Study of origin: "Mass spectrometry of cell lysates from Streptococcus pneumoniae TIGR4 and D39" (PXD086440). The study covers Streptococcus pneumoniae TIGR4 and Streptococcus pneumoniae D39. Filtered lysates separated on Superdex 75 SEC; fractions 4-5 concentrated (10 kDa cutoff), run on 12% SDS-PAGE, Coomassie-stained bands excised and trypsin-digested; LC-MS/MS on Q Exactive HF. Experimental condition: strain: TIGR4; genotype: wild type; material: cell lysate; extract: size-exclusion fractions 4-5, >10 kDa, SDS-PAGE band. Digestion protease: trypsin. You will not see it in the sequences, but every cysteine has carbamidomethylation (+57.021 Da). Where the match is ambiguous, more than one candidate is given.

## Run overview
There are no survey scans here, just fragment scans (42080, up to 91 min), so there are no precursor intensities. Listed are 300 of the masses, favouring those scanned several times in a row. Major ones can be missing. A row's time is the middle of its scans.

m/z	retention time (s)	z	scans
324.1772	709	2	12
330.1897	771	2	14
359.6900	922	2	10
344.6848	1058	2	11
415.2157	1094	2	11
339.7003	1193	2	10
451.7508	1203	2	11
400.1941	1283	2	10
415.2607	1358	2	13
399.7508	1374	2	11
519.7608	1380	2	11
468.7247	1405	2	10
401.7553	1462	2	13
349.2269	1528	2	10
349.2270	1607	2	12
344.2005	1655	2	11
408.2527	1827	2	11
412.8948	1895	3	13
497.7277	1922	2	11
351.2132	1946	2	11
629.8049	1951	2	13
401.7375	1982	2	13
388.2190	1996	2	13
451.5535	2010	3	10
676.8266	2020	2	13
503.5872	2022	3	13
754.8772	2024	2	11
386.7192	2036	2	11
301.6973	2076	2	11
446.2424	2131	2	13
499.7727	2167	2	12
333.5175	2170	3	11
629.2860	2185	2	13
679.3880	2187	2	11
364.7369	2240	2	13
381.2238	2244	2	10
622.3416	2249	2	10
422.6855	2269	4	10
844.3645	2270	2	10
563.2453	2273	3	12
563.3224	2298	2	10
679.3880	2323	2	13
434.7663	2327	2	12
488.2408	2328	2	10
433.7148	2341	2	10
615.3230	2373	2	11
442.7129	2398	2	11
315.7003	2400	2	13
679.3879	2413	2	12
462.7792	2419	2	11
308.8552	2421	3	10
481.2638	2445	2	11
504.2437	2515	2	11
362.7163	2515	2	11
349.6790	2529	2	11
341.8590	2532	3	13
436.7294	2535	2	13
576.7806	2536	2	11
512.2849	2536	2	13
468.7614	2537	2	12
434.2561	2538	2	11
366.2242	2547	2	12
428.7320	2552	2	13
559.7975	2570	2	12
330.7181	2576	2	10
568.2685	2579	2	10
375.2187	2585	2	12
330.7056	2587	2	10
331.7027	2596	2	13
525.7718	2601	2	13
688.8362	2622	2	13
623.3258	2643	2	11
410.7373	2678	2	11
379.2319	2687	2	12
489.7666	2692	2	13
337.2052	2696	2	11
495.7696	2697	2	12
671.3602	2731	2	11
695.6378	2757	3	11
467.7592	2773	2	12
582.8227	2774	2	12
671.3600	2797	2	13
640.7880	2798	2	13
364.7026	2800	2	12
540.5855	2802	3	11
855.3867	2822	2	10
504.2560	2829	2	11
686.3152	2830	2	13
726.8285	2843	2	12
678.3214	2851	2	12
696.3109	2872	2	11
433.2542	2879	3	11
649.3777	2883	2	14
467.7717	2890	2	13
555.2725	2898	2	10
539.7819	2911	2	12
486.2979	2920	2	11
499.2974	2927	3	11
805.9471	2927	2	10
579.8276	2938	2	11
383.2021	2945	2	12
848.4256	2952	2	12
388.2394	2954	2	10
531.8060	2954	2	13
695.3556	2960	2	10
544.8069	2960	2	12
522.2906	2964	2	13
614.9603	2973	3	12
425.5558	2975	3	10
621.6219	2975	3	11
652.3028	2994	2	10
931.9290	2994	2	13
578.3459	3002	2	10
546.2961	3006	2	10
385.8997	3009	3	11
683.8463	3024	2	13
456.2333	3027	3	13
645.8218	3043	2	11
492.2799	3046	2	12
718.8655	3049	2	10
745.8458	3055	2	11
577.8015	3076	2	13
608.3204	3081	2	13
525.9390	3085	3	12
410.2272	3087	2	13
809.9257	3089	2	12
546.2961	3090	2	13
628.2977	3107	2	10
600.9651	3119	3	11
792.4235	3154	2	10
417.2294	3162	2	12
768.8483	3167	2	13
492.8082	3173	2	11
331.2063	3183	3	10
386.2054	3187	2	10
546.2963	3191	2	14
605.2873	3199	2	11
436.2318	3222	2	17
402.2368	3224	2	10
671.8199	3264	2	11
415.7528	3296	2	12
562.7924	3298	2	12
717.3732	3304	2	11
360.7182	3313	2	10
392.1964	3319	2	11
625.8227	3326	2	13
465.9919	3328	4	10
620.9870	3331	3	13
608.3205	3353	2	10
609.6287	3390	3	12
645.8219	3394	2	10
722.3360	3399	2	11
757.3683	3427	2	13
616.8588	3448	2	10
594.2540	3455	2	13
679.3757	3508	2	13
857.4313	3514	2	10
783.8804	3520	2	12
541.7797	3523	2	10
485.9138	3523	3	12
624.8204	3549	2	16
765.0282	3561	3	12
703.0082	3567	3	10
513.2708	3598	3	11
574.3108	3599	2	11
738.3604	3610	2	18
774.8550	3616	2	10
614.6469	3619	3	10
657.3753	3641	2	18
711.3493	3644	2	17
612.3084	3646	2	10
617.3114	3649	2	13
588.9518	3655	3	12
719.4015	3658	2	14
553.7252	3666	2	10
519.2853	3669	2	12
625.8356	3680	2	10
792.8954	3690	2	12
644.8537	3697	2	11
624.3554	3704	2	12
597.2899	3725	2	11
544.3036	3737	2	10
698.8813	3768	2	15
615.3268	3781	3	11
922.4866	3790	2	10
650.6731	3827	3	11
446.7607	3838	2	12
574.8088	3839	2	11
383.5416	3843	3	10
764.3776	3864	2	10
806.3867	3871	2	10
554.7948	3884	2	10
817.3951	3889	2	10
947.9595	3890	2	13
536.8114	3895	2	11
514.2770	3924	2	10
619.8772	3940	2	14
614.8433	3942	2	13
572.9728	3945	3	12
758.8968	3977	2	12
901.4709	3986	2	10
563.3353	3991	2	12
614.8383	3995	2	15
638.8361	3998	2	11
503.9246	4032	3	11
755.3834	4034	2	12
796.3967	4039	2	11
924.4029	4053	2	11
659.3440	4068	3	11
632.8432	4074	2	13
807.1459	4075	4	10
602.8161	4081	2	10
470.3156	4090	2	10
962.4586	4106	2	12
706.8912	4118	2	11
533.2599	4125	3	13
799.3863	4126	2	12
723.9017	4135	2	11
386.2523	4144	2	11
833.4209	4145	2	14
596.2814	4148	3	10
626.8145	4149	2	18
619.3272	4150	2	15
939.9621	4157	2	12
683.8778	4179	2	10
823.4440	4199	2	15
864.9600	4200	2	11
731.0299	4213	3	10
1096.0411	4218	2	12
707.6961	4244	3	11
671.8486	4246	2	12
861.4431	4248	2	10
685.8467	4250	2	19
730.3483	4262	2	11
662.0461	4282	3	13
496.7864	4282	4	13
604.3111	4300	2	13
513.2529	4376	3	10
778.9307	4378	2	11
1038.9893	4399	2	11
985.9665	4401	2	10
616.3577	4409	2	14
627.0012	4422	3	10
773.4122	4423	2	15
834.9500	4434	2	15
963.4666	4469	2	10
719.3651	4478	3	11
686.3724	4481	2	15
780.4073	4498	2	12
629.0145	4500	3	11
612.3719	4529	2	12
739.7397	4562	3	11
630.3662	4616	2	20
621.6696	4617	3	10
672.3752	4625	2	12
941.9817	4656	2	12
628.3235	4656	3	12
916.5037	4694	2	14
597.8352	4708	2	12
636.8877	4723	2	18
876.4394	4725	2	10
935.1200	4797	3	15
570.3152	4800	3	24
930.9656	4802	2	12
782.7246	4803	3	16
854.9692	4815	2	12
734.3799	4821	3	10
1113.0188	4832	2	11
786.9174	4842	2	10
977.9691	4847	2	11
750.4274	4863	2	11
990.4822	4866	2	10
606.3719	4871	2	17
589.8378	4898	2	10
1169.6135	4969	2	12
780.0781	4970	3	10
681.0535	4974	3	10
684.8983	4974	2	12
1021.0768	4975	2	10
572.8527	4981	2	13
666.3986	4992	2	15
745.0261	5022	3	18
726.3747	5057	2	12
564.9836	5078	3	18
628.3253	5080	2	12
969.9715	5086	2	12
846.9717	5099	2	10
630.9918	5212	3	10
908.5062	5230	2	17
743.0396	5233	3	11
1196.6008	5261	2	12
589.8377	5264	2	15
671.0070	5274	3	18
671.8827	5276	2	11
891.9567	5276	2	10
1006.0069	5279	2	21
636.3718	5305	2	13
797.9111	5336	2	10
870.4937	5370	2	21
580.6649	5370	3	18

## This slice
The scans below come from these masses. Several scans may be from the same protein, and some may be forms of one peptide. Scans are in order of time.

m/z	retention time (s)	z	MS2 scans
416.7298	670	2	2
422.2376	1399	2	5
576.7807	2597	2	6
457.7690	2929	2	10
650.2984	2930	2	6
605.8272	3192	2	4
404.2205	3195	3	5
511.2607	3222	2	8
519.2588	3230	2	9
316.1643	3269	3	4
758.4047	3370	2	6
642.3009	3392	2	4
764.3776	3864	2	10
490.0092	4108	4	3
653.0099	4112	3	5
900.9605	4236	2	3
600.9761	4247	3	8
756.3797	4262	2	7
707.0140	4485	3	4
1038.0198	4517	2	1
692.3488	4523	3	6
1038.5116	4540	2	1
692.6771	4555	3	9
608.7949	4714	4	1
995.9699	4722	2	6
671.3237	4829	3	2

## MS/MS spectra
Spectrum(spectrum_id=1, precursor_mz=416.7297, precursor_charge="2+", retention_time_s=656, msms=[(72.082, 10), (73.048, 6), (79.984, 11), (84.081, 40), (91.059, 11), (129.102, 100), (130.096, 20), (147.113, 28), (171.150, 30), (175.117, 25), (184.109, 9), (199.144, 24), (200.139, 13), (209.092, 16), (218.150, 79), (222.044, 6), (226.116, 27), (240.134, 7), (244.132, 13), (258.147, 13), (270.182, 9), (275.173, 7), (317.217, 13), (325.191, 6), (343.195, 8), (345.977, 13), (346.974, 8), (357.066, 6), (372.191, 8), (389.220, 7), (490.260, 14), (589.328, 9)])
Candidates, best first:
* DKVTNQK - 0.99
Protein: Aminopeptidase (pepC, A0A0H2ZR44)
Fragment ions: 72.08 [V immonium], 84.08 [K-NH3 immonium], 129.10 [y(1)-H2O+], 147.11 [y(1)+], 226.12 [b(2)-H2O+], 244.13 [b(2)+], 258.15 [y(2)-NH3+], 275.17 [y(2)+], 325.19 [b(3)-H2O+], 343.20 [b(3)+], 372.19 [y(3)-NH3+], 389.22 [y(3)+], 490.26 [y(4)+], 589.33 [y(5)+]

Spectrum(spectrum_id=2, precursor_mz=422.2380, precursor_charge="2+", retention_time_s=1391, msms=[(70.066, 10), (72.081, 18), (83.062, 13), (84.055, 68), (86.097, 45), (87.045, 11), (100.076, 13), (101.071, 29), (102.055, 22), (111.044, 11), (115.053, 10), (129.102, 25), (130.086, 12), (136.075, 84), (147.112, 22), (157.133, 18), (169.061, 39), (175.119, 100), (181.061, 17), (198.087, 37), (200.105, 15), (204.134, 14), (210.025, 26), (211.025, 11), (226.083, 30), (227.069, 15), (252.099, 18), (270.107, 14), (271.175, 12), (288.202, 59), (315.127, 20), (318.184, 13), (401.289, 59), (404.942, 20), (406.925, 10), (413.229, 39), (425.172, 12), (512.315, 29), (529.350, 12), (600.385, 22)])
Candidates, best first:
* QDAQILR - 0.99
Protein: Aminopeptidase (pepC, A0A0H2ZR44)
Fragment ions: 86.10 [L/I immonium], 101.07 [a(1)+], 175.12 [y(1)+], 200.11 [internal AQ], 226.08 [b(2)-H2O+], 227.07 [b(2)-NH3+], 271.18 [y(2)-NH3+], 288.20 [y(2)+], 315.13 [b(3)+], 401.29 [y(3)+], 413.23 [precursor-H2O++], 425.17 [b(4)-H2O+], 512.32 [y(4)-NH3+], 529.35 [y(4)+], 600.39 [y(5)+]

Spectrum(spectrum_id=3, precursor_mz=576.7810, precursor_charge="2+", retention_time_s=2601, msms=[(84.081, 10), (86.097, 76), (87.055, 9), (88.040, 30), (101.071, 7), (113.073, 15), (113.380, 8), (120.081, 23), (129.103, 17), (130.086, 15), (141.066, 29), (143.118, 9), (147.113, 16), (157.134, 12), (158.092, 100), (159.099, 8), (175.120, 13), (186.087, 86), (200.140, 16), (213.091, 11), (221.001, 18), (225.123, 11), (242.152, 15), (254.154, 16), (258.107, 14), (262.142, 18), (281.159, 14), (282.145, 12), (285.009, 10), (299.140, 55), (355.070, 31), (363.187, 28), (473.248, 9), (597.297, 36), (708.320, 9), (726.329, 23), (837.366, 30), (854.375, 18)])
Candidates, best first:
* NAIQESFTDK - 0.99
Protein: Aminopeptidase (pepC, A0A0H2ZR44)
Fragment ions: 84.08 [K-NH3 immonium], 86.10 [L/I immonium], 87.06 [a(1)+], 88.04 [D immonium], 101.07 [Q immonium], 120.08 [F immonium], 129.10 [y(1)-H2O+], 130.09 [y(1)-NH3+], 147.11 [y(1)+], 158.09 [a(2)+], 186.09 [b(2)+], 258.11 [internal QE], 262.14 [y(2)+], 281.16 [b(3)-H2O+], 282.15 [b(3)-NH3+], 363.19 [y(3)+], 597.30 [y(5)+], 708.32 [y(6)-H2O+], 726.33 [y(6)+], 837.37 [y(7)-NH3+], 854.38 [y(7)+]

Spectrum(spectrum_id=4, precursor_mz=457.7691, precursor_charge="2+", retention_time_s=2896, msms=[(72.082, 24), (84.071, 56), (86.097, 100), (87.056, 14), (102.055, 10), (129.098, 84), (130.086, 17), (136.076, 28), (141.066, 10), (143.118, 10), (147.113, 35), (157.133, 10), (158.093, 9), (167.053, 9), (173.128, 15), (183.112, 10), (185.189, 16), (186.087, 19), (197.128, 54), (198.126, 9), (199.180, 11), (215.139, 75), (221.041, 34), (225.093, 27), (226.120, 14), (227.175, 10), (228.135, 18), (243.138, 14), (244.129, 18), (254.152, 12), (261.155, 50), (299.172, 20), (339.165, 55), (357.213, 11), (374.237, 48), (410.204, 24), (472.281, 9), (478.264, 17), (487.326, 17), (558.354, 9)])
Candidates, best first:
* ELNAILNK - 0.99
Protein: Aminopeptidase (pepC, A0A0H2ZR44)
Fragment ions: 86.10 [L/I immonium], 87.06 [N immonium], 102.06 [a(1)+], 130.09 [y(1)-NH3+], 147.11 [y(1)+], 158.09 [internal NA-CO], 186.09 [internal NA], 199.18 [internal IL-CO], 215.14 [a(2)+], 227.18 [internal IL], 228.14 [internal LN], 243.14 [b(2)+], 244.13 [y(2)-NH3+], 261.16 [y(2)+], 299.17 [internal LNA], 339.17 [b(3)-H2O+], 357.21 [y(3)-NH3+], 374.24 [y(3)+], 410.20 [b(4)-H2O+], 487.33 [y(4)+], 558.35 [y(5)+]

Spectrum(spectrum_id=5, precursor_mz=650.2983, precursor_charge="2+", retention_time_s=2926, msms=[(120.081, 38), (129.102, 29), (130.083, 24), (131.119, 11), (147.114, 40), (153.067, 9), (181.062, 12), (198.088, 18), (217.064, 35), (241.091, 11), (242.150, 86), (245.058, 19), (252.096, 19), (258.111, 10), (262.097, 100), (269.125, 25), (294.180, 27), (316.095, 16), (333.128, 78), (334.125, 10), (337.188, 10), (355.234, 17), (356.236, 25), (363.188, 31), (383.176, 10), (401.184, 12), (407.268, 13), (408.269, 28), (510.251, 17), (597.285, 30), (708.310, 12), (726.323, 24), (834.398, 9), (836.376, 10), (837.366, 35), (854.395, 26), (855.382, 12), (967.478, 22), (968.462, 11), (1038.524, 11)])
Relative to scan 3, this peptide measures about 147.03 Da heavier. Shared peaks include that scan's y(1)+, y(3)+, y(5)+, y(6)+ and y(7)+. Shifted by that mass: that scan's b(2)+ to 333.13 (b(3)+ here).
Candidates, best first:
* M[+15.9949]NAIQESFTDK - 0.99
Protein: Aminopeptidase (pepC, A0A0H2ZR44)
Fragment ions: 120.08 [F immonium], 129.10 [y(1)-H2O+], 147.11 [y(1)+], 198.09 [b(2)-CH4SO+], 242.15 [internal IQ], 245.06 [b(2)-NH3+], 258.11 [internal QE], 269.13 [b(3)-CH4SO+], 316.10 [b(3)-NH3+], 333.13 [b(3)+], 363.19 [y(3)+], 510.25 [y(4)+], 597.29 [y(5)+], 708.31 [y(6)-H2O+], 726.32 [y(6)+], 836.38 [y(7)-H2O+], 837.37 [y(7)-NH3+], 854.40 [y(7)+], 967.48 [y(8)+], 1038.52 [y(9)+]

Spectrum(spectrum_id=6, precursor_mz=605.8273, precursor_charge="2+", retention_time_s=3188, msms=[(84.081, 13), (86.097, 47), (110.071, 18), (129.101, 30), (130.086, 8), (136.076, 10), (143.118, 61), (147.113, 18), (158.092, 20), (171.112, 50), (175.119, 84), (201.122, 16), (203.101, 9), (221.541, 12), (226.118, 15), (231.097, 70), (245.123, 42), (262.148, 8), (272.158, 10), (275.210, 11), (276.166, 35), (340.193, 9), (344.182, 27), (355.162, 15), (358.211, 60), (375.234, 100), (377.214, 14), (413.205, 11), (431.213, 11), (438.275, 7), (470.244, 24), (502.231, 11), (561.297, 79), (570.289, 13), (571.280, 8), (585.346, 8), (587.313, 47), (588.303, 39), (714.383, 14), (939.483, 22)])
Candidates, best first:
* GITPQEFYKK - 0.99
Protein: Aminopeptidase (pepC, A0A0H2ZR44)
Fragment ions: 84.08 [K-NH3 immonium], 86.10 [L/I immonium], 129.10 [y(1)-H2O+], 130.09 [y(1)-NH3+], 136.08 [Y immonium], 143.12 [a(2)+], 147.11 [y(1)+], 171.11 [b(2)+], 272.16 [b(3)+], 275.21 [y(2)+], 355.16 [internal PQE], 413.21 [y(6)-NH3++], 438.28 [y(3)+], 470.24 [y(7)++], 502.23 [internal PQEF], 585.35 [y(4)+], 714.38 [y(5)+], 939.48 [y(7)+]

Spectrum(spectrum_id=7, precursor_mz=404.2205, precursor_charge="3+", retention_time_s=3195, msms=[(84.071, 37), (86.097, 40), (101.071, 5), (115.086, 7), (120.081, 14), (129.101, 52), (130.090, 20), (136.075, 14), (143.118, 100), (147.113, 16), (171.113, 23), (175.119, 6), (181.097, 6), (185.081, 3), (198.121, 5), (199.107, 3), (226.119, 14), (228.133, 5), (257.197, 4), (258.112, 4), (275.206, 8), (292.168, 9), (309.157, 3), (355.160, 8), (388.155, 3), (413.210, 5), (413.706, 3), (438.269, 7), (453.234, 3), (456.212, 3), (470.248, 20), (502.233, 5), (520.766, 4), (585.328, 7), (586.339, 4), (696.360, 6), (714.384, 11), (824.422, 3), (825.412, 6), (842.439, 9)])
The same neutral mass as scan 6, at another charge and at about the same time. Shared peaks include scan 6's b(2)+, y(1)+, y(2)+, y(3)+, y(5)+ and y(7)++.
Candidates, best first:
* GITPQEFYKK - 0.99
Protein: Aminopeptidase (pepC, A0A0H2ZR44)
Fragment ions: 86.10 [L/I immonium], 101.07 [Q immonium], 120.08 [F immonium], 129.10 [y(1)-H2O+], 136.08 [Y immonium], 143.12 [a(2)+], 147.11 [y(1)+], 171.11 [b(2)+], 181.10 [internal TP-H2O], 198.12 [internal PQ-CO], 199.11 [internal TP], 226.12 [internal PQ], 257.20 [y(2)-H2O+], 275.21 [y(2)+], 355.16 [internal PQE], 413.21 [y(6)-NH3++], 438.27 [y(3)+], 470.25 [y(7)++], 520.77 [y(8)++], 585.33 [y(4)+], 696.36 [y(5)-H2O+], 714.38 [y(5)+], 824.42 [y(6)-H2O+], 825.41 [y(6)-NH3+], 842.44 [y(6)+]

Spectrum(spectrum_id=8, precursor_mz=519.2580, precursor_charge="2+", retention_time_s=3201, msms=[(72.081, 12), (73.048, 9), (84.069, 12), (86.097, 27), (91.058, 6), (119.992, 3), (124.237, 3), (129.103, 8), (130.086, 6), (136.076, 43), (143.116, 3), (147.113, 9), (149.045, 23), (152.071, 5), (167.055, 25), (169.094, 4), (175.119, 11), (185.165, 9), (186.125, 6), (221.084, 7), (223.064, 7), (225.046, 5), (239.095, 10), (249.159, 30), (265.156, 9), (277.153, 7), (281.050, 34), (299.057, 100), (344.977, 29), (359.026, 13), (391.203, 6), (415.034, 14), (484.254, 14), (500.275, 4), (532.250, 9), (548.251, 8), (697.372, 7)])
Candidates, best first:
* YINVPM[+15.9949]ER - 0.98
Protein: Aminopeptidase (pepC, A0A0H2ZR44)
Fragment ions: 72.08 [V immonium], 86.10 [L/I immonium], 136.08 [Y immonium], 175.12 [y(1)+], 249.16 [a(2)+], 277.15 [b(2)+], 391.20 [b(3)+], 484.25 [y(4)-CH4SO+], 548.25 [y(4)+]

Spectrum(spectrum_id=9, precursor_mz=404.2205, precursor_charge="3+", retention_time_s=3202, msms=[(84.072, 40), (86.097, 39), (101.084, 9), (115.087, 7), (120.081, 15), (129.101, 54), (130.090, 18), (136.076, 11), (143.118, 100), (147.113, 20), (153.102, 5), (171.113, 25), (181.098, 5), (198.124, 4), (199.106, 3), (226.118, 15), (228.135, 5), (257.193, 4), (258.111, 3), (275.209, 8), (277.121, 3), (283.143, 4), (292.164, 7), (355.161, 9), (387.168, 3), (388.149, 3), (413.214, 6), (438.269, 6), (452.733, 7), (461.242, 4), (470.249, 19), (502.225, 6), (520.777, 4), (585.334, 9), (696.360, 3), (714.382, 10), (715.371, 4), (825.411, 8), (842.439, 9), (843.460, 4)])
Same precursor as scan 7 and at about the same time. Recurring here: that scan's y(1)+, y(2)+, y(3)+, y(4)+, y(5)+, y(6)+, y(7)++ and y(8)++.
Candidates, best first:
* GITPQEFYKK - 0.99
Protein: Aminopeptidase (pepC, A0A0H2ZR44)
Fragment ions: 86.10 [L/I immonium], 120.08 [F immonium], 129.10 [y(1)-H2O+], 136.08 [Y immonium], 143.12 [a(2)+], 147.11 [y(1)+], 153.10 [b(2)-H2O+], 171.11 [b(2)+], 181.10 [internal TP-H2O], 198.12 [internal PQ-CO], 199.11 [internal TP], 226.12 [internal PQ], 258.11 [internal QE], 275.21 [y(2)+], 292.16 [internal YK], 355.16 [internal PQE], 413.21 [y(6)-NH3++], 438.27 [y(3)+], 461.24 [y(7)-H2O++], 470.25 [y(7)++], 520.78 [y(8)++], 585.33 [y(4)+], 714.38 [y(5)+], 825.41 [y(6)-NH3+], 842.44 [y(6)+]

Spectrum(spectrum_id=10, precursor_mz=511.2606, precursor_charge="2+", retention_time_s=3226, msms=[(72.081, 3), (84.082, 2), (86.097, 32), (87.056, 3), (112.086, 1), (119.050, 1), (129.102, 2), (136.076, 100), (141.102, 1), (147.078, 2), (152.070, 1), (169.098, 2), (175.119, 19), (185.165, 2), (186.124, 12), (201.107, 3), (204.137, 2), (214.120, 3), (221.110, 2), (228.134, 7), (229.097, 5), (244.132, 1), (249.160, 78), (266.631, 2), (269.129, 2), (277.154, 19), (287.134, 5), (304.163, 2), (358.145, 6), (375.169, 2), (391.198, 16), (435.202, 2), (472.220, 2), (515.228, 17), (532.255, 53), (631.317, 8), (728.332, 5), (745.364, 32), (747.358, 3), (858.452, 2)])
Against scan 8, this peptide measures about 15.99 Da lighter. Recurring here: that scan's b(2)+, b(3)+ and y(1)+. Shifted by that mass: scan 8's y(4)+ to 532.26.
Candidates, best first:
* YINVPMER - 0.99
Protein: Aminopeptidase (pepC, A0A0H2ZR44)
Fragment ions: 72.08 [V immonium], 86.10 [L/I immonium], 87.06 [N immonium], 112.09 [R-NH3 immonium], 136.08 [Y immonium], 175.12 [y(1)+], 186.12 [internal NV-CO], 214.12 [internal NV], 228.13 [internal IN], 249.16 [a(2)+], 266.63 [y(4)++], 277.15 [b(2)+], 287.13 [y(2)-NH3+], 304.16 [y(2)+], 358.15 [internal PME], 391.20 [b(3)+], 435.20 [y(3)+], 515.23 [y(4)-NH3+], 532.26 [y(4)+], 631.32 [y(5)+], 728.33 [y(6)-NH3+], 745.36 [y(6)+], 858.45 [y(7)+]

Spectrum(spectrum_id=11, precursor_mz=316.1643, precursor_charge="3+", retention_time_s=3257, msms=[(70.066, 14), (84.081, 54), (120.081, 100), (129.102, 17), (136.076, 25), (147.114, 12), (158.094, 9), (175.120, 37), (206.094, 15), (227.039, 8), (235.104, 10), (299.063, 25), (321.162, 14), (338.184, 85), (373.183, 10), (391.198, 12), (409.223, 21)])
Candidates, best first:
* KFDFAYR - 0.99
Protein: Aminopeptidase (pepC, A0A0H2ZR44)
Fragment ions: 84.08 [K-NH3 immonium], 120.08 [F immonium], 136.08 [Y immonium], 158.09 [y(1)-NH3+], 175.12 [y(1)+], 321.16 [y(2)-NH3+], 338.18 [y(2)+], 373.18 [b(3)-H2O+], 391.20 [b(3)+], 409.22 [y(3)+]

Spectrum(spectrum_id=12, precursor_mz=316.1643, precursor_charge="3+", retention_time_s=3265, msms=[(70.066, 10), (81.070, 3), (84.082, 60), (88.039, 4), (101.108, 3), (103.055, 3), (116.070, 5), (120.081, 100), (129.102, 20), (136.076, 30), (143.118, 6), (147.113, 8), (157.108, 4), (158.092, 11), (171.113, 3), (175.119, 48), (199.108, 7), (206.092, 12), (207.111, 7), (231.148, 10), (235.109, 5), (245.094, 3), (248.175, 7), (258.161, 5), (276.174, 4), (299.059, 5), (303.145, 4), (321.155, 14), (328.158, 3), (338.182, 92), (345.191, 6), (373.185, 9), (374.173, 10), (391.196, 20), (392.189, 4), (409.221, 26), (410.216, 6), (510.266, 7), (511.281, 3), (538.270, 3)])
Same precursor as scan 11 and at about the same time. The peaks in common include scan 11's b(3)+, y(1)+, y(2)+ and y(3)+.
Candidates, best first:
* KFDFAYR - 0.99
Protein: Aminopeptidase (pepC, A0A0H2ZR44)
Fragment ions: 84.08 [K-NH3 immonium], 88.04 [D immonium], 101.11 [a(1)+], 120.08 [F immonium], 136.08 [Y immonium], 157.11 [y(1)-H2O+], 158.09 [y(1)-NH3+], 175.12 [y(1)+], 235.11 [internal AY], 248.18 [a(2)+], 258.16 [b(2)-H2O+], 276.17 [b(2)+], 321.16 [y(2)-NH3+], 338.18 [y(2)+], 373.19 [b(3)-H2O+], 374.17 [b(3)-NH3+], 391.20 [b(3)+], 392.19 [y(3)-NH3+], 409.22 [y(3)+], 538.27 [b(4)+]

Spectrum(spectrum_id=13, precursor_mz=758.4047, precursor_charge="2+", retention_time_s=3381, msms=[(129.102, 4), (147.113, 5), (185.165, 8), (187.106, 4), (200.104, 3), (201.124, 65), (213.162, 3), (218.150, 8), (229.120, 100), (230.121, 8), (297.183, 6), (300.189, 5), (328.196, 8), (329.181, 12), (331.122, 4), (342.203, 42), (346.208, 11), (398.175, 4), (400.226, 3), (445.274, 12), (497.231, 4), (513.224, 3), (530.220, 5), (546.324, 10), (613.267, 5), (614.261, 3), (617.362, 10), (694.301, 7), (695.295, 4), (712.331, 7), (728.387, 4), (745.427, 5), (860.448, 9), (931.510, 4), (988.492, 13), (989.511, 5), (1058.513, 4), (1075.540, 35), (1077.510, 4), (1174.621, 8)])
Candidates, best first:
* DLLVSGADQATVQAK - 0.99
Protein: Aminopeptidase (pepC, A0A0H2ZR44)
Fragment ions: 129.10 [y(1)-H2O+], 147.11 [y(1)+], 185.17 [internal LV-CO], 187.11 [internal VS], 200.10 [internal QA], 201.12 [a(2)+], 213.16 [internal LV], 218.15 [y(2)+], 229.12 [b(2)+], 328.20 [y(3)-H2O+], 329.18 [y(3)-NH3+], 331.12 [internal SGAD], 342.20 [b(3)+], 346.21 [y(3)+], 445.27 [y(4)+], 546.32 [y(5)+], 617.36 [y(6)+], 728.39 [y(7)-NH3+], 745.43 [y(7)+], 860.45 [y(8)+], 988.49 [y(10)+], 1058.51 [y(11)-NH3+], 1075.54 [y(11)+], 1174.62 [y(12)+]

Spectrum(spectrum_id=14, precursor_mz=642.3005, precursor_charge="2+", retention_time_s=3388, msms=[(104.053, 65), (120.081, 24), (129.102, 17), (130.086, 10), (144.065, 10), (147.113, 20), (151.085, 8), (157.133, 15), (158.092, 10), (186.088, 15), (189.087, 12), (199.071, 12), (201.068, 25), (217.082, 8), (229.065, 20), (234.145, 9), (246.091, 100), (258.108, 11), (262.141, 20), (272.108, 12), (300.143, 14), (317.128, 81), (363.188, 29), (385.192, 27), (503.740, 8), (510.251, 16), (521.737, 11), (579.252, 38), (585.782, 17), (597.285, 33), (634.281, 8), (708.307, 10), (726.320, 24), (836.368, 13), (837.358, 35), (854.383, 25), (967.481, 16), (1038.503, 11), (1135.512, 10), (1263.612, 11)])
Against scan 5, this peptide measures about 16.00 Da lighter. Recurring here: scan 5's y(1)+, y(3)+, y(4)+, y(5)+, y(6)+, y(7)+, y(8)+ and y(9)+. Shifted by that mass: that scan's b(3)+ to 317.13.
Candidates, best first:
* MNAIQESFTDK - 0.99
Protein: Aminopeptidase (pepC, A0A0H2ZR44)
Fragment ions: 104.05 [M immonium], 120.08 [F immonium], 129.10 [y(1)-H2O+], 130.09 [y(1)-NH3+], 147.11 [y(1)+], 158.09 [internal NA-CO], 186.09 [internal NA], 189.09 [internal ES-CO], 199.07 [internal ES-H2O], 217.08 [internal ES], 229.07 [b(2)-NH3+], 246.09 [b(2)+], 258.11 [internal QE], 262.14 [y(2)+], 317.13 [b(3)+], 363.19 [y(3)+], 510.25 [y(4)+], 597.29 [y(5)+], 708.31 [y(6)-H2O+], 726.32 [y(6)+], 836.37 [y(7)-H2O+], 837.36 [y(7)-NH3+], 854.38 [y(7)+], 967.48 [y(8)+], 1038.50 [y(9)+], 1135.51 [y(10)-NH3+]

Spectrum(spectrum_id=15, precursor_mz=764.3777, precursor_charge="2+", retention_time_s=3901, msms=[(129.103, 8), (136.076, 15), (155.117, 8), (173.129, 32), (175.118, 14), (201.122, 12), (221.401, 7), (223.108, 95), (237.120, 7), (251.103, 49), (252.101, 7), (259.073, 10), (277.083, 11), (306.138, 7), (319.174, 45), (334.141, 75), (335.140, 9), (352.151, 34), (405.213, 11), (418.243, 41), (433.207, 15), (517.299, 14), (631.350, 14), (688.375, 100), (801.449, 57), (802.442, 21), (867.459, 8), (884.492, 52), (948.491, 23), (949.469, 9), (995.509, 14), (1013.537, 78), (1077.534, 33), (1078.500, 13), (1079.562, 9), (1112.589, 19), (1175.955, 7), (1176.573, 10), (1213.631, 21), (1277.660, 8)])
Candidates, best first:
* SYTVEM[+15.9949]LGNVVGSR - 0.99
Protein: Aminopeptidase (pepC, A0A0H2ZR44)
Fragment ions: 136.08 [Y immonium], 173.13 [internal TV-CO], 175.12 [y(1)+], 201.12 [internal TV], 223.11 [a(2)+], 251.10 [b(2)+], 259.07 [internal EM[+15.9949]-H2O], 277.08 [internal EM[+15.9949]], 319.17 [y(3)+], 334.14 [b(3)-H2O+], 352.15 [b(3)+], 418.24 [y(4)+], 433.21 [b(4)-H2O+], 631.35 [y(6)+], 688.38 [y(7)+], 801.45 [y(8)+], 884.49 [y(9)-CH4SO+], 948.49 [y(9)+], 1013.54 [y(10)-CH4SO+], 1077.53 [y(10)+], 1277.66 [y(12)+]

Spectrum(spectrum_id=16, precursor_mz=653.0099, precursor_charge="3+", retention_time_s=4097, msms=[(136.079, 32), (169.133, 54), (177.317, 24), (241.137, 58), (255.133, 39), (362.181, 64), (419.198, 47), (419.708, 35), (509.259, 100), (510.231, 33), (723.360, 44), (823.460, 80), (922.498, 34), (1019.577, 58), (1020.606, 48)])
Candidates, best first:
* RQSHVDNTPVFSLDLTK - 0.90
Protein: Aminopeptidase (pepC, A0A0H2ZR44)
Fragment ions: 255.13 [b(4)++], 362.18 [b(6)++], 419.20 [b(7)++], 509.26 [b(4)+], 723.36 [b(6)+], 823.46 [y(7)+], 1019.58 [y(9)+]

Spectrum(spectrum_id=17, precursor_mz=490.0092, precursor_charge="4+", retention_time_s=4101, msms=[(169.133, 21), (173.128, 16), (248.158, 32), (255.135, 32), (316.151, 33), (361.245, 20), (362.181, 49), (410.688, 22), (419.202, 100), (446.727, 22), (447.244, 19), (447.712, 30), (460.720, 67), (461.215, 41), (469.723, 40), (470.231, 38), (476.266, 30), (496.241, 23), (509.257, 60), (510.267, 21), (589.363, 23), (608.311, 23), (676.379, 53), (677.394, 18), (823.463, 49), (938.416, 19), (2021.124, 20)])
Same neutral mass as scan 16, at another charge and at about the same time. The peaks in common include that scan's b(4)+, b(4)++, b(6)++, b(7)++ and y(7)+.
Candidates, best first:
* RQSHVDNTPVFSLDLTK - 0.99
Protein: Aminopeptidase (pepC, A0A0H2ZR44)
Fragment ions: 248.16 [y(2)+], 255.14 [b(4)++], 316.15 [internal SLD], 361.25 [y(3)+], 362.18 [b(6)++], 410.69 [b(7)-NH3++], 419.20 [b(7)++], 460.72 [b(8)-H2O++], 461.22 [b(8)-NH3++], 469.72 [b(8)++], 476.27 [y(4)+], 509.26 [b(4)+], 589.36 [y(5)+], 676.38 [y(6)+], 823.46 [y(7)+]

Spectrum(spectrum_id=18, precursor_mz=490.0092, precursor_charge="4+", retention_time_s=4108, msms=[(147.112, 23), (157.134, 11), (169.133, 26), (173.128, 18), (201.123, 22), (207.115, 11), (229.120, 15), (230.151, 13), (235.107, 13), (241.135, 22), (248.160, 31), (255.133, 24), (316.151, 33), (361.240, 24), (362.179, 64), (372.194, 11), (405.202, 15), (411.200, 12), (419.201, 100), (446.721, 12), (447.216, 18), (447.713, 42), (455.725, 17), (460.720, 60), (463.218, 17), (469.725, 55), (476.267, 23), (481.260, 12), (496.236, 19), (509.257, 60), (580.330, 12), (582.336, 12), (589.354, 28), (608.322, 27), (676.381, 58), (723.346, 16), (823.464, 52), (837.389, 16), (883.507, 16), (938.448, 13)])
Same precursor as scan 17 and at about the same time. Shared peaks include scan 17's b(7)++, b(8)++, y(2)+, y(3)+, y(4)+, y(5)+, y(6)+ and y(7)+.
Candidates, best first:
* RQSHVDNTPVFSLDLTK - 0.99
Protein: Aminopeptidase (pepC, A0A0H2ZR44)
Fragment ions: 147.11 [y(1)+], 173.13 [internal SL-CO], 201.12 [internal SL], 230.15 [y(2)-H2O+], 235.11 [internal FS], 248.16 [y(2)+], 255.13 [b(4)++], 316.15 [internal SLD], 361.24 [y(3)+], 362.18 [b(6)++], 372.19 [b(3)+], 419.20 [b(7)++], 460.72 [b(8)-H2O++], 463.22 [internal FSLD], 469.73 [b(8)++], 476.27 [y(4)+], 481.26 [a(4)+], 509.26 [b(4)+], 580.33 [a(5)+], 589.35 [y(5)+], 608.32 [b(5)+], 676.38 [y(6)+], 723.35 [b(6)+], 823.46 [y(7)+], 837.39 [b(7)+], 938.45 [b(8)+]

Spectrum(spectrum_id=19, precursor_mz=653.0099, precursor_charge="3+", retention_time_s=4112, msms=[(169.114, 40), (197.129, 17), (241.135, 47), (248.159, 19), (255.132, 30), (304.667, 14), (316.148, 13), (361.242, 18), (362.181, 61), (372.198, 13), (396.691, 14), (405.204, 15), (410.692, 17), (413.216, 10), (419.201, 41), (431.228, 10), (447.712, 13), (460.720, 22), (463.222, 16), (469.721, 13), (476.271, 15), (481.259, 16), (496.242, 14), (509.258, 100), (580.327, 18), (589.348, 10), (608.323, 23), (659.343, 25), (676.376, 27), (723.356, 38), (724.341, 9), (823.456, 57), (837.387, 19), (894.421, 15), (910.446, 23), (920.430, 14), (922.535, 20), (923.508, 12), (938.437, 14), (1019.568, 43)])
Same precursor as scan 16 and at about the same time. Recurring here: scan 16's b(4)+, b(4)++, b(6)+, b(6)++, b(7)++, y(7)+ and y(9)+.
Candidates, best first:
* RQSHVDNTPVFSLDLTK - 0.99
Protein: Aminopeptidase (pepC, A0A0H2ZR44)
Fragment ions: 197.13 [internal PV], 248.16 [y(2)+], 255.13 [b(4)++], 304.67 [b(5)++], 316.15 [internal SLD], 361.24 [y(3)+], 362.18 [b(6)++], 372.20 [b(3)+], 410.69 [b(7)-NH3++], 419.20 [b(7)++], 431.23 [internal PVFS], 460.72 [b(8)-H2O++], 469.72 [b(8)++], 476.27 [y(4)+], 481.26 [a(4)+], 509.26 [b(4)+], 580.33 [a(5)+], 589.35 [y(5)+], 608.32 [b(5)+], 676.38 [y(6)+], 723.36 [b(6)+], 823.46 [y(7)+], 837.39 [b(7)+], 910.45 [a(8)+], 920.43 [b(8)-H2O+], 922.54 [y(8)+], 938.44 [b(8)+], 1019.57 [y(9)+]

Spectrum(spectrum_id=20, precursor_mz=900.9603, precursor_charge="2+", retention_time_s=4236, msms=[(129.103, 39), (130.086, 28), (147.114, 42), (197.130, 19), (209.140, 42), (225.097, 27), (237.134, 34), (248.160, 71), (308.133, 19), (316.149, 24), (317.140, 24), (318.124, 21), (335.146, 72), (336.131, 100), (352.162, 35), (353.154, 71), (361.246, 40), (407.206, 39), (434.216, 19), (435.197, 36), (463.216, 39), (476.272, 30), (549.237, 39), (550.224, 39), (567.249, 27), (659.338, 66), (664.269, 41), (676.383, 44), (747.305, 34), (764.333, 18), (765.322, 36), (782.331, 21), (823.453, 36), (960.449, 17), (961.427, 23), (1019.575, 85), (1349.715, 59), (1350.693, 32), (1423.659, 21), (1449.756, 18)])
Compared with scan 17, this peptide measures about 156.10 Da lighter. Shared peaks include scan 17's y(2)+, y(3)+, y(4)+, y(6)+ and y(7)+. Shifted by that mass: scan 17's b(4)+ to 353.15 (b(3)+ here).
Candidates, best first:
* QSHVDNTPVFSLDLTK - 0.99
Protein: Aminopeptidase (pepC, A0A0H2ZR44)
Fragment ions: 129.10 [y(1)-H2O+], 130.09 [y(1)-NH3+], 147.11 [y(1)+], 209.14 [internal HV-CO], 225.10 [internal SH], 237.13 [internal HV], 248.16 [y(2)+], 316.15 [internal SLD], 335.15 [b(3)-H2O+], 336.13 [b(3)-NH3+], 352.16 [internal HVD], 353.15 [b(3)+], 361.25 [y(3)+], 434.22 [b(4)-H2O+], 435.20 [b(4)-NH3+], 463.22 [internal FSLD], 476.27 [y(4)+], 549.24 [b(5)-H2O+], 550.22 [b(5)-NH3+], 567.25 [b(5)+], 659.34 [internal PVFSLD], 664.27 [b(6)-NH3+], 676.38 [y(6)+], 764.33 [b(7)-H2O+], 765.32 [b(7)-NH3+], 782.33 [b(7)+], 823.45 [y(7)+], 960.45 [b(9)-H2O+], 961.43 [b(9)-NH3+], 1019.58 [y(9)+], 1349.72 [y(12)+], 1423.66 [b(13)-NH3+]

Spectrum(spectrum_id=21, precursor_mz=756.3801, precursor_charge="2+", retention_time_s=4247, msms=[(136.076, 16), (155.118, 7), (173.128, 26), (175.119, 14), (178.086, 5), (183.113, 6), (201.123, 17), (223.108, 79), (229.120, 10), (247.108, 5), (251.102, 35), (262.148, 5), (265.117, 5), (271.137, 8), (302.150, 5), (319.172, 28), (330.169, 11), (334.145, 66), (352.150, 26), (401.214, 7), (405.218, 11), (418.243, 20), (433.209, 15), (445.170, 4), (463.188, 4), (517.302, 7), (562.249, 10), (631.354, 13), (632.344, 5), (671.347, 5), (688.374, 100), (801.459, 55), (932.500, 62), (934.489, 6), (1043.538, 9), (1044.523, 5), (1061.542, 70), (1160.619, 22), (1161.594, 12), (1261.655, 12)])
Compared with scan 15, the neutral mass is about 16.00 Da lighter. Recurring here: scan 15's b(2)+, b(3)+, y(1)+, y(3)+, y(4)+, y(6)+, y(7)+ and y(8)+. Moved by the same mass: scan 15's y(9)+ to 932.50, y(10)+ to 1061.54, y(12)+ to 1261.66.
Candidates, best first:
* SYTVEMLGNVVGSR - 0.99
Protein: Aminopeptidase (pepC, A0A0H2ZR44)
Fragment ions: 136.08 [Y immonium], 173.13 [internal TV-CO], 175.12 [y(1)+], 183.11 [internal TV-H2O], 201.12 [internal TV], 223.11 [a(2)+], 229.12 [internal VE], 247.11 [internal YT-H2O], 251.10 [b(2)+], 262.15 [y(2)+], 265.12 [internal YT], 302.15 [y(3)-NH3+], 319.17 [y(3)+], 330.17 [internal TVE], 334.15 [b(3)-H2O+], 352.15 [b(3)+], 401.21 [y(4)-NH3+], 418.24 [y(4)+], 433.21 [b(4)-H2O+], 562.25 [b(5)-H2O+], 631.35 [y(6)+], 671.35 [y(7)-NH3+], 688.37 [y(7)+], 801.46 [y(8)+], 932.50 [y(9)+], 1043.54 [y(10)-H2O+], 1044.52 [y(10)-NH3+], 1061.54 [y(10)+], 1160.62 [y(11)+], 1261.66 [y(12)+]

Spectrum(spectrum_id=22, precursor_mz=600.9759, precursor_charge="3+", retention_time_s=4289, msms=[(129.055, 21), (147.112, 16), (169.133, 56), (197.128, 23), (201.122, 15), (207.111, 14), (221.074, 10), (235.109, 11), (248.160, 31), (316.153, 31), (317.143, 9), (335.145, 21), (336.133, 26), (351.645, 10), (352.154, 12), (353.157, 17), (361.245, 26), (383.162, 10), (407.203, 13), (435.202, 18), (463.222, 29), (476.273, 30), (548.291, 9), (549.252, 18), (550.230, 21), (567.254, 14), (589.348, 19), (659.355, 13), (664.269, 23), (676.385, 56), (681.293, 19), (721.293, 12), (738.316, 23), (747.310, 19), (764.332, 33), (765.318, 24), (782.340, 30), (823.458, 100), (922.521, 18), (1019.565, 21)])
Same neutral mass as scan 20, at another charge. Shared peaks include that scan's b(7)+, y(1)+, y(2)+, y(3)+, y(4)+, y(6)+, y(7)+ and y(9)+.
Candidates, best first:
* QSHVDNTPVFSLDLTK - 0.99
Protein: Aminopeptidase (pepC, A0A0H2ZR44)
Fragment ions: 147.11 [y(1)+], 169.13 [internal PV-CO], 197.13 [internal PV], 201.12 [internal SL], 207.11 [internal FS-CO], 235.11 [internal FS], 248.16 [y(2)+], 335.15 [b(3)-H2O+], 336.13 [b(3)-NH3+], 353.16 [b(3)+], 361.25 [y(3)+], 383.16 [b(7)-NH3++], 435.20 [b(4)-NH3+], 476.27 [y(4)+], 550.23 [b(5)-NH3+], 567.25 [b(5)+], 589.35 [y(5)+], 659.36 [y(6)-NH3+], 664.27 [b(6)-NH3+], 676.39 [y(6)+], 681.29 [b(6)+], 764.33 [b(7)-H2O+], 765.32 [b(7)-NH3+], 782.34 [b(7)+], 823.46 [y(7)+], 922.52 [y(8)+], 1019.57 [y(9)+]

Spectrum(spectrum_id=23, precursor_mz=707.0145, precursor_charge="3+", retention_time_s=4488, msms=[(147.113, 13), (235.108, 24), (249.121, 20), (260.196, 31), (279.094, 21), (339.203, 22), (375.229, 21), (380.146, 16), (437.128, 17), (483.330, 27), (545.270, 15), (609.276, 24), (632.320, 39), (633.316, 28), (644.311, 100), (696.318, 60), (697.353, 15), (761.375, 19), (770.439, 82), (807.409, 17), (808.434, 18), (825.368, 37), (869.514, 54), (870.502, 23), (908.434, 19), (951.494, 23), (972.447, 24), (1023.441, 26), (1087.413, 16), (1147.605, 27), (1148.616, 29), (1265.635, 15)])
Candidates, best first:
* KAGILATDVYDFESSM[+15.9949]DIK - 0.99
Protein: Aminopeptidase (pepC, A0A0H2ZR44)
Fragment ions: 147.11 [y(1)+], 260.20 [y(2)+], 375.23 [y(3)+], 483.33 [b(5)+], 696.32 [y(6)+], 761.38 [y(7)-CH4SO+], 770.44 [b(8)+], 825.37 [y(7)+], 869.51 [b(9)+], 908.43 [y(8)-CH4SO+], 972.45 [y(8)+], 1147.61 [b(11)+], 1148.62 [b(11)+ isotope]

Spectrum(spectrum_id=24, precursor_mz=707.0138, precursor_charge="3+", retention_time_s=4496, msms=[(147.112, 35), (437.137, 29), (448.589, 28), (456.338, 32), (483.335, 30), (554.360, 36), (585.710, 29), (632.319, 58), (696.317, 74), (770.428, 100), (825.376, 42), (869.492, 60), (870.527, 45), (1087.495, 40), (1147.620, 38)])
The same precursor as scan 23 and at about the same time. The peaks in common include that scan's b(5)+, b(8)+, b(11)+, y(1)+, y(6)+ and y(7)+.
Candidates, best first:
* KAGILATDVYDFESSM[+15.9949]DIK - 0.90
Protein: Aminopeptidase (pepC, A0A0H2ZR44)
Fragment ions: 147.11 [y(1)+], 483.34 [b(5)+], 554.36 [b(6)+], 632.32 [y(6)-CH4SO+], 696.32 [y(6)+], 770.43 [b(8)+], 825.38 [y(7)+], 869.49 [b(9)+], 1147.62 [b(11)+]

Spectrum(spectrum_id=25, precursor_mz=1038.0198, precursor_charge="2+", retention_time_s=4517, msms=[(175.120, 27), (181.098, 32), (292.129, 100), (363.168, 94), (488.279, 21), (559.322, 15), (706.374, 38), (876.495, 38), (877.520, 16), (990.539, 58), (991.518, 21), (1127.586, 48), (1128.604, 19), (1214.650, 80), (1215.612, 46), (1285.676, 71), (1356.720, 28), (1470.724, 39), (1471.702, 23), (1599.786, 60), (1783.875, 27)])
Candidates, best first:
* YQAIENAASHNGIFAALER - 0.99
Protein: Aminopeptidase (pepC, A0A0H2ZR44)
Fragment ions: 175.12 [y(1)+], 292.13 [b(2)+], 363.17 [b(3)+], 488.28 [y(4)+], 559.32 [y(5)+], 876.50 [y(8)+], 990.54 [y(9)+], 1127.59 [y(10)+], 1214.65 [y(11)+], 1285.68 [y(12)+], 1356.72 [y(13)+], 1470.72 [y(14)+], 1599.79 [y(15)+], 1783.88 [y(17)+]

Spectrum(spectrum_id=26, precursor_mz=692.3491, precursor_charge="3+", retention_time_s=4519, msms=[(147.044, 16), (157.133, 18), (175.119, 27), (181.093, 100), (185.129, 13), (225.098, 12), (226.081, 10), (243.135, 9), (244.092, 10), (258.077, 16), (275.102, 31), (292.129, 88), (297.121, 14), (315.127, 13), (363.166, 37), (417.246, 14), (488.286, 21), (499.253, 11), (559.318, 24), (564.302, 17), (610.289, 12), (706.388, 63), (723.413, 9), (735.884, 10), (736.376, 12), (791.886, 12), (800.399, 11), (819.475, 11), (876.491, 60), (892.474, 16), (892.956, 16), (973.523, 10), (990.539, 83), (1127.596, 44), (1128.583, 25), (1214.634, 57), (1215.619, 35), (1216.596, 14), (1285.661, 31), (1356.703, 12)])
Same neutral mass as scan 25, at another charge and at about the same time. Recurring here: that scan's y(4)+, y(5)+, y(8)+, y(9)+, y(10)+, y(11)+, y(12)+ and y(13)+.
Candidates, best first:
* YQAIENAASHNGIFAALER - 0.99
Protein: Aminopeptidase (pepC, A0A0H2ZR44)
Fragment ions: 157.13 [internal AI-CO], 175.12 [y(1)+], 185.13 [internal AI], 225.10 [internal SH], 226.08 [internal EN-H2O], 243.14 [internal IE], 244.09 [internal EN], 275.10 [b(2)-NH3+], 292.13 [b(2)+], 297.12 [internal ENA-H2O], 315.13 [internal ENA], 363.17 [b(3)+], 417.25 [y(3)+], 488.29 [y(4)+], 559.32 [y(5)+], 564.30 [y(10)++], 706.39 [y(6)+], 735.88 [y(14)++], 791.89 [y(15)-NH3++], 800.40 [y(15)++], 819.48 [y(7)+], 876.49 [y(8)+], 973.52 [y(9)-NH3+], 990.54 [y(9)+], 1127.60 [y(10)+], 1214.63 [y(11)+], 1285.66 [y(12)+], 1356.70 [y(13)+]

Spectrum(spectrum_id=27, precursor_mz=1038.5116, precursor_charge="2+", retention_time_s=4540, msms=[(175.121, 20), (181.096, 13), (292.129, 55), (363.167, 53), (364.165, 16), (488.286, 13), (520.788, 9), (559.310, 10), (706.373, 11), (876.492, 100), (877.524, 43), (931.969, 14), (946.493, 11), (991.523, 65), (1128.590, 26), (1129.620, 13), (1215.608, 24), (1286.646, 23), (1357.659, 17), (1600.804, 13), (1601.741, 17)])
Relative to scan 26, this peptide measures about 0.98 Da heavier. Recurring here: scan 26's b(2)+, b(3)+, y(1)+, y(4)+, y(5)+ and y(8)+. Moved by the same mass: scan 26's y(9)+ to 991.52, y(10)+ to 1128.59, y(11)+ to 1215.61, y(12)+ to 1286.65, y(13)+ to 1357.66.
Candidates, best first:
* YQAIENAASHN[+0.9840]GIFAALER - 0.99
Protein: Aminopeptidase (pepC, A0A0H2ZR44)
Fragment ions: 175.12 [y(1)+], 292.13 [b(2)+], 363.17 [b(3)+], 488.29 [y(4)+], 559.31 [y(5)+], 876.49 [y(8)+], 991.52 [y(9)+], 1128.59 [y(10)+], 1215.61 [y(11)+], 1286.65 [y(12)+], 1357.66 [y(13)+]

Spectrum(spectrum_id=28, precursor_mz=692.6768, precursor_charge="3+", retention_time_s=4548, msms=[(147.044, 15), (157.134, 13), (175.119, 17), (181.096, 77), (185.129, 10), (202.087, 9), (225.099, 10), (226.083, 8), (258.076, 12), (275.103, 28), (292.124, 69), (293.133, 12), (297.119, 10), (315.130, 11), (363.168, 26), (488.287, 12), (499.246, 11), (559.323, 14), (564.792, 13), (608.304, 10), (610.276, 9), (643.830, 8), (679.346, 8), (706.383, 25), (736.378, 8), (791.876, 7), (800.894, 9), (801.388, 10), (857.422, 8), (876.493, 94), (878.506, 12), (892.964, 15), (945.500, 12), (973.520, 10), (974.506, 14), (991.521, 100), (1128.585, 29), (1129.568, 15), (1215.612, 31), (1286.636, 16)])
The same neutral mass as scan 27, in a different charge state and at about the same time. The peaks in common include that scan's y(1)+, y(4)+, y(5)+, y(8)+, y(9)+, y(10)+, y(11)+ and y(12)+.
Candidates, best first:
* YQAIENAASHN[+0.9840]GIFAALER - 0.99
Protein: Aminopeptidase (pepC, A0A0H2ZR44)
Fragment ions: 157.13 [internal AI-CO], 175.12 [y(1)+], 185.13 [internal AI], 225.10 [internal SH], 275.10 [b(2)-NH3+], 292.12 [b(2)+], 297.12 [internal ENA-H2O], 315.13 [internal ENA], 363.17 [b(3)+], 488.29 [y(4)+], 559.32 [y(5)+], 564.79 [y(10)++], 608.30 [y(11)++], 643.83 [y(12)++], 679.35 [y(13)++], 706.38 [y(6)+], 736.38 [y(14)++], 791.88 [y(15)-H2O++], 800.89 [y(15)++], 801.39 [y(15)++ isotope], 857.42 [y(16)++], 876.49 [y(8)+], 892.96 [y(17)++], 973.52 [y(9)-H2O+], 974.51 [y(9)-NH3+], 991.52 [y(9)+], 1128.59 [y(10)+], 1215.61 [y(11)+], 1286.64 [y(12)+]

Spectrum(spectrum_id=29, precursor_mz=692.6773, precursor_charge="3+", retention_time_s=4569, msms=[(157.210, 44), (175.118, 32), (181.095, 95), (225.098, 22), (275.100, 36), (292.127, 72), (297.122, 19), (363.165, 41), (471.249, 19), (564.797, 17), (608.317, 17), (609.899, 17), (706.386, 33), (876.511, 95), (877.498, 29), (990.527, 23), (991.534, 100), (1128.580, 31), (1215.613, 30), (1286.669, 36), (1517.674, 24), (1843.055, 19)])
The same neutral mass as scan 27, in a different charge state and at about the same time. The peaks in common include that scan's b(2)+, b(3)+, y(1)+, y(8)+, y(9)+, y(10)+, y(11)+ and y(12)+.
Candidates, best first:
* YQAIENAASHN[+0.9840]GIFAALER - 0.95
Protein: Aminopeptidase (pepC, A0A0H2ZR44)
Fragment ions: 175.12 [y(1)+], 225.10 [internal SH], 275.10 [b(2)-NH3+], 292.13 [b(2)+], 363.17 [b(3)+], 471.25 [y(4)-NH3+], 564.80 [y(10)++], 608.32 [y(11)++], 706.39 [y(6)+], 876.51 [y(8)+], 991.53 [y(9)+], 1128.58 [y(10)+], 1215.61 [y(11)+], 1286.67 [y(12)+], 1517.67 [b(14)+]

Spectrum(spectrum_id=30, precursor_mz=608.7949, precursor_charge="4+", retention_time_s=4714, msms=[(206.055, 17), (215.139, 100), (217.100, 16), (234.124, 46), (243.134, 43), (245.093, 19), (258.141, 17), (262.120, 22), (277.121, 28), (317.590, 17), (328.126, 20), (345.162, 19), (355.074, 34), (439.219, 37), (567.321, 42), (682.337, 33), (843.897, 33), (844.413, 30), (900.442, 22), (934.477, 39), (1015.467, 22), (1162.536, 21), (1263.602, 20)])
Candidates, best first:
* LENFELSQAHTFFWDKYEK - 0.90
Protein: Aminopeptidase (pepC, A0A0H2ZR44)
Fragment ions: 215.14 [a(2)+], 234.12 [internal NF-CO], 243.13 [b(2)+], 258.14 [y(2)-H2O+], 262.12 [internal NF], 439.22 [y(3)+], 682.34 [y(5)+], 843.90 [y(13)++], 900.44 [y(14)++], 1015.47 [b(9)-NH3+], 1263.60 [y(9)+]

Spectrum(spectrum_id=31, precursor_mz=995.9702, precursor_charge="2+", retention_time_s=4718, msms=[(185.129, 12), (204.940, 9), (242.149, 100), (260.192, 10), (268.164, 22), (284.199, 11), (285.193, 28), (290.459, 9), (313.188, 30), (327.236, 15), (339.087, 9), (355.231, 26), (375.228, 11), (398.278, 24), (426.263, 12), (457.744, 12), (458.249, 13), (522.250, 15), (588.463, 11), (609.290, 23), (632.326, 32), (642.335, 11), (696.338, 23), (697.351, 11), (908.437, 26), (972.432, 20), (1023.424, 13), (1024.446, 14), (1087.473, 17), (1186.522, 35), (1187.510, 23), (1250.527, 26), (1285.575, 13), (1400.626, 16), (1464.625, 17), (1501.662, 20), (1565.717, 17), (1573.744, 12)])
Relative to scan 24, this peptide measures about 128.09 Da lighter. Moved by the same mass: scan 24's b(5)+ to 355.23 (b(4)+ here), b(6)+ to 426.26 (b(5)+ here), b(8)+ to 642.34 (b(7)+ here).
Candidates, best first:
* AGILATDVYDFESSM[+15.9949]DIK - 0.99
Protein: Aminopeptidase (pepC, A0A0H2ZR44)
Fragment ions: 242.15 [b(3)+], 260.19 [y(2)+], 327.24 [a(4)+], 355.23 [b(4)+], 375.23 [y(3)+], 398.28 [a(5)+], 426.26 [b(5)+], 522.25 [y(4)+], 609.29 [y(5)+], 632.33 [y(6)-CH4SO+], 642.34 [b(7)+], 908.44 [y(8)-CH4SO+], 972.43 [y(8)+], 1087.47 [y(9)+], 1186.52 [y(10)-CH4SO+], 1250.53 [y(10)+], 1400.63 [y(12)-CH4SO+], 1464.63 [y(12)+], 1501.66 [y(13)-CH4SO+]

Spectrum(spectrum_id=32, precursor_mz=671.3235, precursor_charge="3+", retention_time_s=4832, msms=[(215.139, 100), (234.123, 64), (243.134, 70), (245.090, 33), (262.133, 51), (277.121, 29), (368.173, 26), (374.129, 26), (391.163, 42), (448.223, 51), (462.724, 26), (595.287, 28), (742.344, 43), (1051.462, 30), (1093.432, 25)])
Candidates, best first:
* LENFELSQAHTFFWDK - 0.90
Protein: Aminopeptidase (pepC, A0A0H2ZR44)
Fragment ions: 215.14 [a(2)+], 243.13 [b(2)+], 391.16 [internal ENF], 448.22 [y(3)+], 595.29 [y(4)+], 742.34 [y(5)+]

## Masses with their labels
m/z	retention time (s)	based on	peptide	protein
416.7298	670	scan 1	DKVTNQK	pepC
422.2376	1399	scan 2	QDAQILR	pepC
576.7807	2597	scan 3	NAIQESFTDK	pepC
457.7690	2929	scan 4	ELNAILNK	pepC
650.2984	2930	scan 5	M[+15.9949]NAIQESFTDK	pepC
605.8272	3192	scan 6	GITPQEFYKK	pepC
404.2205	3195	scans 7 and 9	GITPQEFYKK	pepC
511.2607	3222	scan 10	YINVPMER	pepC
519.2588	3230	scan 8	YINVPM[+15.9949]ER	pepC
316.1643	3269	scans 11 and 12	KFDFAYR	pepC
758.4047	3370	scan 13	DLLVSGADQATVQAK	pepC
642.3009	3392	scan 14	MNAIQESFTDK	pepC
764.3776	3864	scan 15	SYTVEM[+15.9949]LGNVVGSR	pepC
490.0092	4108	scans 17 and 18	RQSHVDNTPVFSLDLTK	pepC
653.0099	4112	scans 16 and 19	RQSHVDNTPVFSLDLTK	pepC
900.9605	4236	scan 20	QSHVDNTPVFSLDLTK	pepC
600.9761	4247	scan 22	QSHVDNTPVFSLDLTK	pepC
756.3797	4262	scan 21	SYTVEMLGNVVGSR	pepC
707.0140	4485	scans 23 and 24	KAGILATDVYDFESSM[+15.9949]DIK	pepC
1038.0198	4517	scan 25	YQAIENAASHNGIFAALER	pepC
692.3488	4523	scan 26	YQAIENAASHNGIFAALER	pepC
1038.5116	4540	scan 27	YQAIENAASHN[+0.9840]GIFAALER	pepC
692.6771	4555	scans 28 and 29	YQAIENAASHN[+0.9840]GIFAALER	pepC
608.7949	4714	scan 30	LENFELSQAHTFFWDKYEK	pepC
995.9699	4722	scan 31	AGILATDVYDFESSM[+15.9949]DIK	pepC
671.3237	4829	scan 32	LENFELSQAHTFFWDK	pepC

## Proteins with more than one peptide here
- Scans 1, 2, 3, 4, 5, 6, 7, 8, 9, 10, 11, 12, 13, 14, 15, 16, 17, 18, 19, 20, 21, 22, 23, 24, 25, 26, 27, 28, 29, 30, 31 and 32: 17 peptides of Aminopeptidase (pepC, A0A0H2ZR44). These scans cover residues 1-11, 22-64, 88-106, 170-177, 181-202, 224-230, 241-250, 275-288, 292-299 and 327-345 of its 444 residues.